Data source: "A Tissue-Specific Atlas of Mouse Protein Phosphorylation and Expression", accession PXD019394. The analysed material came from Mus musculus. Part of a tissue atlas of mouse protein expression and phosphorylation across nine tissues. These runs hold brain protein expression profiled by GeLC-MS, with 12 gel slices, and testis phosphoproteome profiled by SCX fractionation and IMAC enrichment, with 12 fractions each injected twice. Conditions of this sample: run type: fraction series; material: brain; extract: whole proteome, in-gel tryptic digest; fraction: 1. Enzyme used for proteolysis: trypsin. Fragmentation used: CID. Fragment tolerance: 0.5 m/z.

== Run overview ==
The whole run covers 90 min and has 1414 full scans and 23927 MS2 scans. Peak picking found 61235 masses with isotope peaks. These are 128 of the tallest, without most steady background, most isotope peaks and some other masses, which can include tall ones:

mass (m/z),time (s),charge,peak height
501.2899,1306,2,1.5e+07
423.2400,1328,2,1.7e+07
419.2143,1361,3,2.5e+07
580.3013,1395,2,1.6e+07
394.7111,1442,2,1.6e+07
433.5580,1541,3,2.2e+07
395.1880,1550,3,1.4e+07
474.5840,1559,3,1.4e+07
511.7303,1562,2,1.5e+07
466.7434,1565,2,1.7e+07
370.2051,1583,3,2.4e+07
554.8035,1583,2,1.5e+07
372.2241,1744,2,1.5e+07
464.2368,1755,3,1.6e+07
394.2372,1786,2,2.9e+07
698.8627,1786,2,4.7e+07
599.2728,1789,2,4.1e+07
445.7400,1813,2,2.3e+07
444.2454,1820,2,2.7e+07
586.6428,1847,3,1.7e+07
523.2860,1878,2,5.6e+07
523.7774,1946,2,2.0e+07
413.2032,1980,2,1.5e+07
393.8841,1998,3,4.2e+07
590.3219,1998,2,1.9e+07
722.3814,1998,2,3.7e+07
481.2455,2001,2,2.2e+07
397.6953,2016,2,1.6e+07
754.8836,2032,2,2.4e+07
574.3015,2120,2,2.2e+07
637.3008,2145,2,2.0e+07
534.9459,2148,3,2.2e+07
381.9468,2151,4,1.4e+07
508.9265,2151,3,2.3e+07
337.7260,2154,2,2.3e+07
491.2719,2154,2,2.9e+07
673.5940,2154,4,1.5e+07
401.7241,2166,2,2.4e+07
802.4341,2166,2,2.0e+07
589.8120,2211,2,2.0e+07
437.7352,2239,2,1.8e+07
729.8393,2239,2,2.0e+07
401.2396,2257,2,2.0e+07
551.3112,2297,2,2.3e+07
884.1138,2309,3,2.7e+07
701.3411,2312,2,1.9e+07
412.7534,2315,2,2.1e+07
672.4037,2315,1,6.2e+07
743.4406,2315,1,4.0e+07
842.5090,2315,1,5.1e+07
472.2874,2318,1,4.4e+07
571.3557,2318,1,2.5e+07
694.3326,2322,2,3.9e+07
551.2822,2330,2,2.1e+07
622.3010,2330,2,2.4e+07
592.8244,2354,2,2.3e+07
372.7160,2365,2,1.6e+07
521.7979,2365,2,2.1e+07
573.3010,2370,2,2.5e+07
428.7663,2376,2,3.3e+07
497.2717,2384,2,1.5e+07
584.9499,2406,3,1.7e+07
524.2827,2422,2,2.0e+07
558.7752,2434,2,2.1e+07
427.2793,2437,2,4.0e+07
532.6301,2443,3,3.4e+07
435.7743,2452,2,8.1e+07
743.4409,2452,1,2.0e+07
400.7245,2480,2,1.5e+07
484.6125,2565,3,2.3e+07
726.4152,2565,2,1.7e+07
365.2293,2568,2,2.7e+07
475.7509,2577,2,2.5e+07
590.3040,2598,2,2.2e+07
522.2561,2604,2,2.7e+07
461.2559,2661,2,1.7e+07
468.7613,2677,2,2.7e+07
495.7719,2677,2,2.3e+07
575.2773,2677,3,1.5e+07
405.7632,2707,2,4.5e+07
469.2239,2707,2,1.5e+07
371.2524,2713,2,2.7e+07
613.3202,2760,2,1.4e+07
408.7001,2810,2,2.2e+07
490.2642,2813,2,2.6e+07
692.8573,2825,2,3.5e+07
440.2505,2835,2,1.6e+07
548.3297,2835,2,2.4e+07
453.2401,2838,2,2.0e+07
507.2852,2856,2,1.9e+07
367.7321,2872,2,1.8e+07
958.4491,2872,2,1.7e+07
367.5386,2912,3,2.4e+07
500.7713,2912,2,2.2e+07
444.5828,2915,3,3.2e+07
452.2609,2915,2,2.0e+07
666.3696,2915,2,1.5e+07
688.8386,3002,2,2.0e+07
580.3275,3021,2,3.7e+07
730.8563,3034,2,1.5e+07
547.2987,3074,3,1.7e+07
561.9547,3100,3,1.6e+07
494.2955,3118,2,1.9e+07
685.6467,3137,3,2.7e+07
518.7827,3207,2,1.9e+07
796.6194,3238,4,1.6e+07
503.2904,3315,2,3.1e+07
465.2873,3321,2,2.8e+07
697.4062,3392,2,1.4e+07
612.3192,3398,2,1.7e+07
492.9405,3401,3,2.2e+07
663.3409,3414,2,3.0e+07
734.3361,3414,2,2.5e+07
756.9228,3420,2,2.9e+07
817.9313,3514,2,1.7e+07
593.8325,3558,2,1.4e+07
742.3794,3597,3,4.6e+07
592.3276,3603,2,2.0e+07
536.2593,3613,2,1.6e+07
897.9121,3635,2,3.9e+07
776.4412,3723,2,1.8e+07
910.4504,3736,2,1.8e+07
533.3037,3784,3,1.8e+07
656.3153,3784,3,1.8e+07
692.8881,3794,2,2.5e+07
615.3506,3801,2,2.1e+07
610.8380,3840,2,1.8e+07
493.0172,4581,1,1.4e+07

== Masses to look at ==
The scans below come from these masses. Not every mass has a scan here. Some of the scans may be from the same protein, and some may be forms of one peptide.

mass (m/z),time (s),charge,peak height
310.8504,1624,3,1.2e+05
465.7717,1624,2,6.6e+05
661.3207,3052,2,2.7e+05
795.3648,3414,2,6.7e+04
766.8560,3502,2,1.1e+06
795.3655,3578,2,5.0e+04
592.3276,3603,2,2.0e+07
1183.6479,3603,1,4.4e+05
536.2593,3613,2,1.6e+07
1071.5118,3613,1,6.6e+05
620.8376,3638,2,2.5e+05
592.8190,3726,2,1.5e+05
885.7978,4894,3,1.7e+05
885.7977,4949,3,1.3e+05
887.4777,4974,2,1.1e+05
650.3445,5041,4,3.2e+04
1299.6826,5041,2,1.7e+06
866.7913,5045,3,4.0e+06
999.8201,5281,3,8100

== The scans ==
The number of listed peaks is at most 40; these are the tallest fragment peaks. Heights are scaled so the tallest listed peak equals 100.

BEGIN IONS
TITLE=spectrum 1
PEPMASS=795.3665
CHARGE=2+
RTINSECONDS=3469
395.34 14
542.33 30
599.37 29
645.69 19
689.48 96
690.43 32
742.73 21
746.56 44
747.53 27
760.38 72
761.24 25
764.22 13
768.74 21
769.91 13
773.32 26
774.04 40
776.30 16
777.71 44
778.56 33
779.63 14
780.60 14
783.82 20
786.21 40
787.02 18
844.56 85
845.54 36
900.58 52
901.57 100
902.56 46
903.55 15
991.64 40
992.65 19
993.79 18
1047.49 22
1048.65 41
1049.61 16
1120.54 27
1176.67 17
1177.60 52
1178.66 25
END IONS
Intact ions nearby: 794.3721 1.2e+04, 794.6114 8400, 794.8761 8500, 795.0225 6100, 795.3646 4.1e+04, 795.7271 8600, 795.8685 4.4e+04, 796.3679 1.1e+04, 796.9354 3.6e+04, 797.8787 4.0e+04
Peak labels: -
Proposed peptides: none found

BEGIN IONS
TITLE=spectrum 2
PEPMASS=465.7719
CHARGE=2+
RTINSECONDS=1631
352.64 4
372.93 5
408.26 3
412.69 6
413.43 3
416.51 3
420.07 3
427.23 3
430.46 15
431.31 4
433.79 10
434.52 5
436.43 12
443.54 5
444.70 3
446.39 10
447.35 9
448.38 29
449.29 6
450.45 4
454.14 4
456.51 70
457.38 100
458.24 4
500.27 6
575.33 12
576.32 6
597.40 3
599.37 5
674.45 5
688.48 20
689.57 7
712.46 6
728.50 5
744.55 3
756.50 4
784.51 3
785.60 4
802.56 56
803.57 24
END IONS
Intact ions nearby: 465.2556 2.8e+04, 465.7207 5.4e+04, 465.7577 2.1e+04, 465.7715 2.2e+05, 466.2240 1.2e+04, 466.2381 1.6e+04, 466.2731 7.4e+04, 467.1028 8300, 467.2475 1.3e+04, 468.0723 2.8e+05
Peak labels: {"y4": 446.39, "y5 +E": 575.33, "y6 +L": 688.48, "y7 +N": 802.56, "b7": 756.50, "y7-H2O": 784.51, "precursor-H2O 2+": 456.51, "y5 isotope": 576.32, "y6 isotope": 689.57, "y7 isotope": 803.57}
Proposed peptides:
  KNLESALR - 0.99
From: Cytoplasmic dynein 1 heavy chain 1 (Dync1h1, Q9JHU4)

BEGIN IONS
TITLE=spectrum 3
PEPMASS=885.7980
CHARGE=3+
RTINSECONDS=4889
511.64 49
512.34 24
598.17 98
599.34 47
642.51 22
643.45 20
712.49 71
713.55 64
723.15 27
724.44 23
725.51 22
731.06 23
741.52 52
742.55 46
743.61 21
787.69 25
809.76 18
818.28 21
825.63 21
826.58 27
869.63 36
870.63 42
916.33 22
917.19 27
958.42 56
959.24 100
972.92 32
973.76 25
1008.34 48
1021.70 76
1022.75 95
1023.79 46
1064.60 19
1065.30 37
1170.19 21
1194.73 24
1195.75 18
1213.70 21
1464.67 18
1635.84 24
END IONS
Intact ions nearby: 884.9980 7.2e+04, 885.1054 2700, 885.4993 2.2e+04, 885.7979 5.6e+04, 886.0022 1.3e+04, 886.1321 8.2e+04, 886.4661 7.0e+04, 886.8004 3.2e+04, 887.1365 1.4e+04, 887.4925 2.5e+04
Peak labels: {"y6": 712.49, "y7 +L": 825.63, "y9 +PV": 1021.70, "y9 2+": 511.64, "y16 2+": 958.42, "b6": 642.51, "b7 +V": 741.52, "b8 +Q": 869.63, "b14 2+": 818.28, "b16 2+ +PV": 916.33, "b17 2+ +L": 972.92, "b5-NH3": 512.34, "b7-NH3": 724.44, "b11-H2O": 1194.73, "b11-H2O 2+": 598.17, "b11-H2O isotope": 1195.75}
Proposed peptides:
  FGNPLLVQDVESYD[Carbamidomethyl]PVLNPVLNR - 0.20
  FGNPLLVQD[Carbamidomethyl]VESYDPVLNPVLNR - 0.10
  FGNPLLVQDVE[Carbamidomethyl]SYDPVLNPVLNR - 0.10
From: Cytoplasmic dynein 1 heavy chain 1 (Dync1h1, Q9JHU4), if the peptide is right

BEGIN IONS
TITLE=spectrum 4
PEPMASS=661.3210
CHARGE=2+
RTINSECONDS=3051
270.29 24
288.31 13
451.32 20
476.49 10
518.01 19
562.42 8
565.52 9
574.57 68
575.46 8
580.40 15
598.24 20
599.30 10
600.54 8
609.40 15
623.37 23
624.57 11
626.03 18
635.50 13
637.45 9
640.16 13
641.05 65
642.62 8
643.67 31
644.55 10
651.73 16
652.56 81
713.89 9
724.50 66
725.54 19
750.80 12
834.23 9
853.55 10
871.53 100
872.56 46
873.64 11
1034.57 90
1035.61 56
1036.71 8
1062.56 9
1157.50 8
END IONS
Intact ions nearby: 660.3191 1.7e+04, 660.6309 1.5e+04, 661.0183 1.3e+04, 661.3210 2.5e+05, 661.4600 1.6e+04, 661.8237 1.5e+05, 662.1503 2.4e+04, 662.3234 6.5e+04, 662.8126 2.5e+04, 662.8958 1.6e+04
Peak labels: {"y4": 476.49, "y5 +M[Oxidation]": 623.37, "y6 +T": 724.50, "y7 +F": 871.53, "y8 +Y": 1034.57, "y8 2+": 518.01, "y9 2+ +I": 574.57, "b3 +SSI": 288.31, "b4 +Y": 451.32, "b5 +F": 598.24, "b9": 1062.56, "y7-H2O": 853.55, "y9-H2O 2+": 565.52, "b3-H2O": 270.29, "b5-H2O": 580.40, "precursor-H2O 2+": 652.56, "y6 isotope": 725.54, "y7 isotope": 872.56, "y8 isotope": 1035.61}
Proposed peptides:
  SSIYFTM[Oxidation]ESLK - 0.99
From: Cytoplasmic dynein 1 heavy chain 1 (Dync1h1, Q9JHU4)

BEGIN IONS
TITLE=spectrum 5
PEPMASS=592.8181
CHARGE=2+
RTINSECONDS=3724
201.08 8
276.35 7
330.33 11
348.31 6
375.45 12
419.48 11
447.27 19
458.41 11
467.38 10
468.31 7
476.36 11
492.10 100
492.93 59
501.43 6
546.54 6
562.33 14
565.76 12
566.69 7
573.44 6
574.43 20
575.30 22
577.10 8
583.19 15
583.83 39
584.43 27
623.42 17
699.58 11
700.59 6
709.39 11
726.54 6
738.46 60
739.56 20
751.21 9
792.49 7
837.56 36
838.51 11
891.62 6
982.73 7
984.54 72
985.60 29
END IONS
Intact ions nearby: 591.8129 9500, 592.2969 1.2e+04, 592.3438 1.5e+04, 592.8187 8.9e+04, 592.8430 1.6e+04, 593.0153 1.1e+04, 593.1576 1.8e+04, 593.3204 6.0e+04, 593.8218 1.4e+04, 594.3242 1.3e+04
Peak labels: {"y2 +TR": 276.35, "y3 +V": 375.45, "y4 +T": 476.36, "y5 +F": 623.42, "y6 +N[Deamidated]": 738.46, "y7 +V": 837.56, "y8 +F": 984.54, "b2 +VT": 201.08, "b3 +F": 348.31, "b4 +V": 447.27, "b5 +N[Deamidated]": 562.33, "b6 +F": 709.39, "y4-H2O": 458.41, "b3-H2O": 330.33, "b7-H2O": 792.49, "b8-H2O": 891.62, "a9": 982.73, "y7 2+ or a4": 419.48, "precursor-H2O 2+": 583.83, "y6 isotope": 739.56, "y7 isotope": 838.51, "y8 isotope": 985.60}
Proposed peptides:
  VTFVN[Deamidated]FTVTR - 0.99
From: Cytoplasmic dynein 1 heavy chain 1 (Dync1h1, Q9JHU4)

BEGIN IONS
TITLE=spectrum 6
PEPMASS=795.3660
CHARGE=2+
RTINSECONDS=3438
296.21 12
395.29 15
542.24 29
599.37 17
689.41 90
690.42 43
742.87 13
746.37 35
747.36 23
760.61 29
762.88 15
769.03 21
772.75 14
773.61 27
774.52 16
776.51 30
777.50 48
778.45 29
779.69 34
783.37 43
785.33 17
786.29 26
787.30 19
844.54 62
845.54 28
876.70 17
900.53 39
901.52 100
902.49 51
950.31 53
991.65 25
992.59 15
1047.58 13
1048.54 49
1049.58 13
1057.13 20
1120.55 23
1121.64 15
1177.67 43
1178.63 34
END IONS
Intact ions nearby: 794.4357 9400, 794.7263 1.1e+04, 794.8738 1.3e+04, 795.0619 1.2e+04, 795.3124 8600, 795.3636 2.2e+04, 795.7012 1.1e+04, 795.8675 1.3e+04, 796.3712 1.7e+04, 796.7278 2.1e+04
Peak labels: {"y7": 901.52, "y8 +F": 1048.54, "y9 +E": 1177.67, "b5": 542.24, "b3-H2O": 296.21, "b4-H2O": 395.29, "b6 or y11 2+": 689.41, "y7 isotope": 902.49, "y8 isotope": 1049.58, "y9 isotope": 1178.63}
Proposed peptides:
  DPTVEFPPD[Carbamidomethyl]LC[Carbamidomethyl]SR - 0.25
  DPTVE[Carbamidomethyl]FPPDLC[Carbamidomethyl]SR - 0.10
From: Cytoplasmic dynein 1 heavy chain 1 (Dync1h1, Q9JHU4), if the peptide is right

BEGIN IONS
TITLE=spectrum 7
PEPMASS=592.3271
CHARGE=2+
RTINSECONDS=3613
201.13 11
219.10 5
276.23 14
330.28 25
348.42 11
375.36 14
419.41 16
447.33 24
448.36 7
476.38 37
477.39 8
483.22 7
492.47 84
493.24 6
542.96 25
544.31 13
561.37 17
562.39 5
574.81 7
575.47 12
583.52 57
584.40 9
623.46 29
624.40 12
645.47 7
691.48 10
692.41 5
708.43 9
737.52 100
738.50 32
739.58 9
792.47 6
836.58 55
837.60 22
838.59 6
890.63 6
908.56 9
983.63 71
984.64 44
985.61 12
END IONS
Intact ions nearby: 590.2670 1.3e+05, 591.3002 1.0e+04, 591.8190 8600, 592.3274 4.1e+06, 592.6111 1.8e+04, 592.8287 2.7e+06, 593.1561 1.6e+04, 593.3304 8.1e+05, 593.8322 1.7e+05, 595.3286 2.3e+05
Relative to scan 5, the neutral mass is about 0.98 Da lighter. Recurring here: scan 5's b2, b3, b4, y2, y3, y4 and y5.
Peak labels: {"y2 +TR": 276.23, "y3 +V": 375.36, "y4 +T": 476.38, "y5 +F": 623.46, "y6 +N": 737.52, "y7 +V": 836.58, "y8 +F": 983.63, "y8 2+": 492.47, "y9 2+ +T": 542.96, "b2 +VT": 201.13, "b3 +F": 348.42, "b4 +V": 447.33, "b5 +N": 561.37, "b6 +F": 708.43, "b8 +TV": 908.56, "b3-H2O": 330.28, "b5-NH3": 544.31, "b6-NH3": 691.48, "b7-NH3": 792.47, "b8-H2O": 890.63, "precursor-H2O 2+": 583.52, "b4 isotope": 448.36, "y4 isotope": 477.39, "b5 isotope": 562.39, "y5 isotope": 624.40, "b6-NH3 isotope": 692.41, "y6 isotope": 738.50, "y7 isotope": 837.60, "y8 isotope": 984.64}
Proposed peptides:
  VTFVNFTVTR - 0.99
From: Cytoplasmic dynein 1 heavy chain 1 (Dync1h1, Q9JHU4)

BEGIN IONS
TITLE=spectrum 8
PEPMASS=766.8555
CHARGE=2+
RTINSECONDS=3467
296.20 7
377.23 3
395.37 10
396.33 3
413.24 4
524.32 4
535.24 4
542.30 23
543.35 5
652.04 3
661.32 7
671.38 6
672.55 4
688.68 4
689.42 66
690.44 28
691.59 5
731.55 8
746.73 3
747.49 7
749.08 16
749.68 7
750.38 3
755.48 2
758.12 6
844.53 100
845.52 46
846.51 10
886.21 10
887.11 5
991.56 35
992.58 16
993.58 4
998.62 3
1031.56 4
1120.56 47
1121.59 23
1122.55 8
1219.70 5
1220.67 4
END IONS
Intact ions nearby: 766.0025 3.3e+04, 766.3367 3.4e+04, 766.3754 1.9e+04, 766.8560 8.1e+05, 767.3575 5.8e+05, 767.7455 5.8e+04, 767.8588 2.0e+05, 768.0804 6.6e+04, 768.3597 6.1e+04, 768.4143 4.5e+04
Peak labels: {"y4": 535.24, "y6 +PD": 747.49, "y7 +P": 844.53, "y8 +F": 991.56, "y9 +E": 1120.56, "y10 +V": 1219.70, "b4": 413.24, "b5 +E": 542.30, "b6 +F": 689.42, "b9 +PPD": 998.62, "b3-H2O": 296.20, "b4-H2O": 395.37, "b5-H2O": 524.32, "b6-H2O": 671.38, "precursor-H2O 2+": 758.12, "b4-H2O isotope": 396.33, "b5 isotope": 543.35, "b6 isotope": 690.44, "y7 isotope": 845.52, "y8 isotope": 992.58, "y9 isotope": 1121.59, "y10 isotope": 1220.67}
Proposed peptides:
  DPTVEFPPDLC[Carbamidomethyl]SR - 0.99
From: Cytoplasmic dynein 1 heavy chain 1 (Dync1h1, Q9JHU4)

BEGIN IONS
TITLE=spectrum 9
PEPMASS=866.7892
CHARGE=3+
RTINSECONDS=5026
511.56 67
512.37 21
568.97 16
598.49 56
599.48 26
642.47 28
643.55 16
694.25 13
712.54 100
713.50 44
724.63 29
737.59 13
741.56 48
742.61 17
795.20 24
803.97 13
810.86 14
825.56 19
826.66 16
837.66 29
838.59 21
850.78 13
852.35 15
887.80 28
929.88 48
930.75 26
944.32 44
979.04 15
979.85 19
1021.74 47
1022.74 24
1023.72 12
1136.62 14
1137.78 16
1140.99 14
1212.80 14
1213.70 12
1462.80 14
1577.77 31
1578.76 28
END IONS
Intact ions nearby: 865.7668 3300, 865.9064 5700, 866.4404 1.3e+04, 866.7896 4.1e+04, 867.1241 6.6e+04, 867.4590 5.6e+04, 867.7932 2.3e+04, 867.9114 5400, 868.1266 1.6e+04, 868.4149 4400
Peak labels: {"y5": 598.49, "y6 +N": 712.54, "y7 +L": 825.56, "y9 +PV": 1021.74, "y9 2+": 511.56, "y10 +D": 1136.62, "y10 2+": 568.97, "y12 2+ +SY": 694.25, "y16 2+": 929.88, "y17 2+ +V": 979.04, "y20 2+ +PLL": 1140.99, "b6": 642.47, "b7 +V": 741.56, "b13": 1462.80, "b14 +D": 1577.77, "b16 2+ +PV": 887.80, "b17 2+ +L": 944.32, "b11 or b22 2+": 1212.80, "y5 isotope": 599.48, "y6 isotope": 713.50, "b7 isotope": 742.61, "y9 isotope": 1022.74, "b14 isotope": 1578.76}
Proposed peptides:
  FGNPLLVQDVESYDPVLNPVLNR - 0.90
From: Cytoplasmic dynein 1 heavy chain 1 (Dync1h1, Q9JHU4)

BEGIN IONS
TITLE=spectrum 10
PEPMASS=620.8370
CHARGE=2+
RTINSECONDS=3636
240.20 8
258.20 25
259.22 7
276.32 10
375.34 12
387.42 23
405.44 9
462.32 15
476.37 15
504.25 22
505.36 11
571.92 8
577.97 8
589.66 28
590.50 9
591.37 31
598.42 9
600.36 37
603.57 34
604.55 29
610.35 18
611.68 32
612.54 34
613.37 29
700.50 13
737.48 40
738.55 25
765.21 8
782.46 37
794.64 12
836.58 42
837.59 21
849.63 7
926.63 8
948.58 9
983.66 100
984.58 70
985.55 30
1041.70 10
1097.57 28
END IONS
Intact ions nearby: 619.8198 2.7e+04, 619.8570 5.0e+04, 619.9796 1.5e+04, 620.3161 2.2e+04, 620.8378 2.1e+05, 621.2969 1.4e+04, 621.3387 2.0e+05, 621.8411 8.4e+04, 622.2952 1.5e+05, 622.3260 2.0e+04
Compared with scan 7, this peptide measures about 57.02 Da heavier. Recurring here: scan 7's y2, y3, y4, y6, y7 and y8. Moved by the same mass: that scan's b2 to 258.20, b3 to 405.44, b4 to 504.25.
Peak labels: {"y2 +TR": 276.32, "y3 +V": 375.34, "y4 +T": 476.37, "y6 +NF": 737.48, "y7 +V": 836.58, "y8 +F": 983.66, "b2 +[Carbamidomethyl]-VT": 258.20, "b3 +F": 405.44, "b4 +V": 504.25, "b2-H2O": 240.20, "b3-H2O": 387.42, "b5-H2O": 600.36, "b7-NH3": 849.63, "b8-NH3": 948.58, "precursor-H2O 2+": 611.68, "y6 isotope": 738.55, "y7 isotope": 837.59, "y8 isotope": 984.58}
Proposed peptides:
  [Carbamidomethyl]-VTFVNFTVTR - 0.60
From: Cytoplasmic dynein 1 heavy chain 1 (Dync1h1, Q9JHU4), if the peptide is right

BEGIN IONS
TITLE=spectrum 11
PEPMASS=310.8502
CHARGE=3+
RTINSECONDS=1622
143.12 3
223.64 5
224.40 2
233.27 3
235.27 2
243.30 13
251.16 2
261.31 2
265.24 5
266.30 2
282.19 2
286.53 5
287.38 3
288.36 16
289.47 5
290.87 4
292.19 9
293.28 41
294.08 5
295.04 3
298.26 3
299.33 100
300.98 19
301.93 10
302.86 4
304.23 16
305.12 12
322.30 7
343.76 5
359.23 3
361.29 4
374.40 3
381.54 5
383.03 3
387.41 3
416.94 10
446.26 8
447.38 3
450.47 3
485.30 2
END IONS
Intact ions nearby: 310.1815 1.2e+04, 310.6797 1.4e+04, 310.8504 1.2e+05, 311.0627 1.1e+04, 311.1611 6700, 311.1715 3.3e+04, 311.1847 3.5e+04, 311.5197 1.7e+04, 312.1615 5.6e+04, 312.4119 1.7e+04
Peak labels: {"y2 +LR": 288.36, "y4 +SA": 446.26, "b4": 485.30, "b2 or b4 2+": 243.30, "y4 isotope": 447.38}
Proposed peptides:
  KNLESALR - 0.95
From: Cytoplasmic dynein 1 heavy chain 1 (Dync1h1, Q9JHU4)

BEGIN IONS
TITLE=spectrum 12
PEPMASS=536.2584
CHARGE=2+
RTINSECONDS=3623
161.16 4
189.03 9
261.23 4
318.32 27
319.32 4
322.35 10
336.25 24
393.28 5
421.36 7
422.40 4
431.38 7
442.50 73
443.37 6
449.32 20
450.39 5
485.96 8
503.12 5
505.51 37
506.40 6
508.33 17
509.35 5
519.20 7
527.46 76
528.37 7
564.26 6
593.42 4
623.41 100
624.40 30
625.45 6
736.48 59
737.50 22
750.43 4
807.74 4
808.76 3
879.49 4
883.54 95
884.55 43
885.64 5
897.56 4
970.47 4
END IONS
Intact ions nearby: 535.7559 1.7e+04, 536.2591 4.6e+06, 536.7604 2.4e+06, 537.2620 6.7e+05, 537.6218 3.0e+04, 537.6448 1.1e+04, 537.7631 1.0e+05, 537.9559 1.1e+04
Peak labels: {"y2 +FR": 322.35, "y3 +A": 393.28, "y4 +D": 508.33, "y5 +D": 623.41, "y6 +L": 736.48, "y7 +F": 883.54, "y7 2+": 442.50, "y8 +S": 970.47, "y8 2+": 485.96, "b2 +TS": 189.03, "b3 +F": 336.25, "b4 +L": 449.32, "b5 +D": 564.26, "b7 +DA": 750.43, "b8 +F": 897.56, "b3-H2O": 318.32, "b4-H2O": 431.38, "b8-H2O": 879.49, "a2": 161.16, "a4": 421.36, "precursor-H2O 2+": 527.46, "b4 isotope": 450.39, "y4 isotope": 509.35, "y5 isotope": 624.40, "y6 isotope": 737.50, "y7 isotope": 884.55}
Proposed peptides:
  TSFLDDAFR - 0.99
From: Cytoplasmic dynein 1 heavy chain 1 (Dync1h1, Q9JHU4)

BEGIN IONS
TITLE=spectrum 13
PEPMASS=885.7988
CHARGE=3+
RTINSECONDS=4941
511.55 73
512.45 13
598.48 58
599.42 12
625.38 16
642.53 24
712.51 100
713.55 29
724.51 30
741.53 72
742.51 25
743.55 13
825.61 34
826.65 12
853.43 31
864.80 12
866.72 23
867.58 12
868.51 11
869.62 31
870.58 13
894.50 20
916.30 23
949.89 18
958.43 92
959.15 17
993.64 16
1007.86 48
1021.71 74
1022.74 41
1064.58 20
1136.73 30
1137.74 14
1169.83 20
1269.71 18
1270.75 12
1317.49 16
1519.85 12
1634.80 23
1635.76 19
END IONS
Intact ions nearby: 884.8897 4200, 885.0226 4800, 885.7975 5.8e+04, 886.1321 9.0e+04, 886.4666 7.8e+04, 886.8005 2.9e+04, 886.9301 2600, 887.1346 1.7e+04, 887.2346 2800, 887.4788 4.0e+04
Peak labels: {"y5": 598.48, "y6 +N": 712.51, "y7 +L": 825.61, "y9 +PV": 1021.71, "y9 2+": 511.55, "y10 +D": 1136.73, "y16 2+": 958.43, "y17 2+ +V": 1007.86, "b6": 642.53, "b7 +V": 741.53, "b8 +Q": 869.62, "b11 +D[Carbamidomethyl]VE": 1269.71, "b13 +SY": 1519.85, "b14 +D": 1634.80, "b15 2+ +P": 866.72, "b16 2+ +V": 916.30, "b6-NH3": 625.38, "b7-NH3": 724.51, "y5 isotope": 599.42, "b7 isotope": 742.51, "y7 isotope": 826.65, "b8 isotope": 870.58, "y9 isotope": 1022.74, "y10 isotope": 1137.74, "b11 isotope": 1270.75, "b14 isotope": 1635.76}
Proposed peptides:
  FGNPLLVQD[Carbamidomethyl]VESYDPVLNPVLNR - 0.20
  FGNPLLVQDVE[Carbamidomethyl]SYDPVLNPVLNR - 0.15
From: Cytoplasmic dynein 1 heavy chain 1 (Dync1h1, Q9JHU4), if the peptide is right

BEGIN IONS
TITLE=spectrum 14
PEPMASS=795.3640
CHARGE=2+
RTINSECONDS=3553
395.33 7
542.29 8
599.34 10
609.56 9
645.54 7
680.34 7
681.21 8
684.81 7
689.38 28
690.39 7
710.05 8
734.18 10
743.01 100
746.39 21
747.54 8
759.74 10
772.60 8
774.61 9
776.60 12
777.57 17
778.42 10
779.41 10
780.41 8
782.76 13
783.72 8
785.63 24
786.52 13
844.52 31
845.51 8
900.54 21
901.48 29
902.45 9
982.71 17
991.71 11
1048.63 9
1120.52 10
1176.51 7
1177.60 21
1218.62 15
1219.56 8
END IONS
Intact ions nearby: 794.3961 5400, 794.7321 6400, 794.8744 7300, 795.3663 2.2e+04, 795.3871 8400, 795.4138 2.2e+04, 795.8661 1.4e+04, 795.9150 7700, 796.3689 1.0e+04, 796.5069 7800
Peak labels: {"y7": 844.52, "y9 +E[Carbamidomethyl]F": 1177.60, "y11 2+ +TV": 689.38, "b5": 599.34, "b6 +F": 746.39, "y11-H2O 2+": 680.34, "b4-H2O": 395.33, "y7 isotope": 845.51}
Proposed peptides:
  DPTVE[Carbamidomethyl]FPPDLC[Carbamidomethyl]SR - 0.15
  [Carbamidomethyl]-DPTVEFPPDLC[Carbamidomethyl]SR - 0.10
From: Cytoplasmic dynein 1 heavy chain 1 (Dync1h1, Q9JHU4), if the peptide is right

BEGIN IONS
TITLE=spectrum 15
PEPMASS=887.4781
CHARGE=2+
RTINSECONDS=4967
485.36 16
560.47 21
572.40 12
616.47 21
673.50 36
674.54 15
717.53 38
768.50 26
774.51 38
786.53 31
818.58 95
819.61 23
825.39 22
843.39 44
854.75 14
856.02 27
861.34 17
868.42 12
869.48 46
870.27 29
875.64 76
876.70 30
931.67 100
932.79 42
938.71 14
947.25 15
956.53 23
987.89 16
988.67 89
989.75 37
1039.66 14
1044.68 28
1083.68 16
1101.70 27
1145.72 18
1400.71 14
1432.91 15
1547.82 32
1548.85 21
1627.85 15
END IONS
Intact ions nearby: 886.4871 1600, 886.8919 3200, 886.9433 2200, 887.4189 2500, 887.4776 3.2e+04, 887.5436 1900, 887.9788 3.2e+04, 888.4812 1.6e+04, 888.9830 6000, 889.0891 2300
Peak labels: -
Proposed peptides: no reliable match

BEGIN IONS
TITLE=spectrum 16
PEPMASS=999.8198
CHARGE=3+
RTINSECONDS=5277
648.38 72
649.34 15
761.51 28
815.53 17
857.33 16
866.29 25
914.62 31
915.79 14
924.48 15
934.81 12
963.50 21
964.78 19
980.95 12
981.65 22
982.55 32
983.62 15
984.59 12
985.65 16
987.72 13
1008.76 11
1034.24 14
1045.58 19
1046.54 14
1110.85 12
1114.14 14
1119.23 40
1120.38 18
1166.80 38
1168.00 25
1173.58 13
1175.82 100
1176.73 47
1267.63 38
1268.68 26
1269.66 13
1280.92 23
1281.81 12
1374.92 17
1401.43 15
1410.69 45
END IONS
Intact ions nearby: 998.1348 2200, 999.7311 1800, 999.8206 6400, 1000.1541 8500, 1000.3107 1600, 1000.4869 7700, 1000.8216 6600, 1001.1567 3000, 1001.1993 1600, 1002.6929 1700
Peak labels: {"y6": 648.38, "y7 +L": 761.51, "y8 +Y": 924.48, "y11 +SQQ": 1267.63, "b7": 815.53, "b8 +V": 914.62, "b9 +M": 1045.58, "b10 +Q": 1173.58, "b15 2+": 866.29, "b19 2+": 1119.23, "b20 2+ +L": 1175.82, "b22 2+ +PL": 1280.92, "b24 2+ +ST": 1374.92, "b25 2+ +A": 1410.69, "b17-H2O 2+": 964.78, "b20-H2O 2+": 1166.80, "y6 isotope": 649.34, "b8 isotope": 915.79, "b9 isotope": 1046.54, "y11 isotope": 1268.68}
Proposed peptides:
  KVEETDIVMQEVETVSQQYLPLSTAC[Carbamidomethyl] - 0.90
From: Cytoplasmic dynein 1 heavy chain 1 (Dync1h1, Q9JHU4)

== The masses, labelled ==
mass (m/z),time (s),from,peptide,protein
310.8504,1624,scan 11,KNLESALR,Dync1h1
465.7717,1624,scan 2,KNLESALR,Dync1h1
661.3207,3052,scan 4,SSIYFTM[Oxidation]ESLK,Dync1h1
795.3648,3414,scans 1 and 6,DPTVEFPPD[Carbamidomethyl]LC[Carbamidomethyl]SR (only a guess),"Dync1h1, if the peptide is right"
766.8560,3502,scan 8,DPTVEFPPDLC[Carbamidomethyl]SR,Dync1h1
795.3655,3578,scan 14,DPTVE[Carbamidomethyl]FPPDLC[Carbamidomethyl]SR (only a guess),"Dync1h1, if the peptide is right"
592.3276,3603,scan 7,VTFVNFTVTR,Dync1h1
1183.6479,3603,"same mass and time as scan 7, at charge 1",VTFVNFTVTR,Dync1h1
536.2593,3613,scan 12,TSFLDDAFR,Dync1h1
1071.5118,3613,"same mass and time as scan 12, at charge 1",TSFLDDAFR,Dync1h1
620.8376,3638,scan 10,[Carbamidomethyl]-VTFVNFTVTR (uncertain),"Dync1h1, if the peptide is right"
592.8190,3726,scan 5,VTFVN[Deamidated]FTVTR,Dync1h1
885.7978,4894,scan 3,FGNPLLVQDVESYD[Carbamidomethyl]PVLNPVLNR (only a guess),"Dync1h1, if the peptide is right"
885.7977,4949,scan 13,FGNPLLVQD[Carbamidomethyl]VESYDPVLNPVLNR (only a guess),"Dync1h1, if the peptide is right"
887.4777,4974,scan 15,unlabelled,-
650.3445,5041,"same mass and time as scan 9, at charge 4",FGNPLLVQDVESYDPVLNPVLNR,Dync1h1
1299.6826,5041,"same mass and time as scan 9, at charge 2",FGNPLLVQDVESYDPVLNPVLNR,Dync1h1
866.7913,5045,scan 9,FGNPLLVQDVESYDPVLNPVLNR,Dync1h1
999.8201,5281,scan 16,KVEETDIVMQEVETVSQQYLPLSTAC[Carbamidomethyl],Dync1h1

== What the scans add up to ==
- Scans 2, 4, 5, 7, 8, 9, 11, 12 and 16: 7 peptides of Cytoplasmic dynein 1 heavy chain 1 (Dync1h1, Q9JHU4). These scans cover residues 3610-3649, 3681-3703 and 3781-3817 of its 4644 residues. Scans 3, 6, 10, 13 and 14 may belong here too.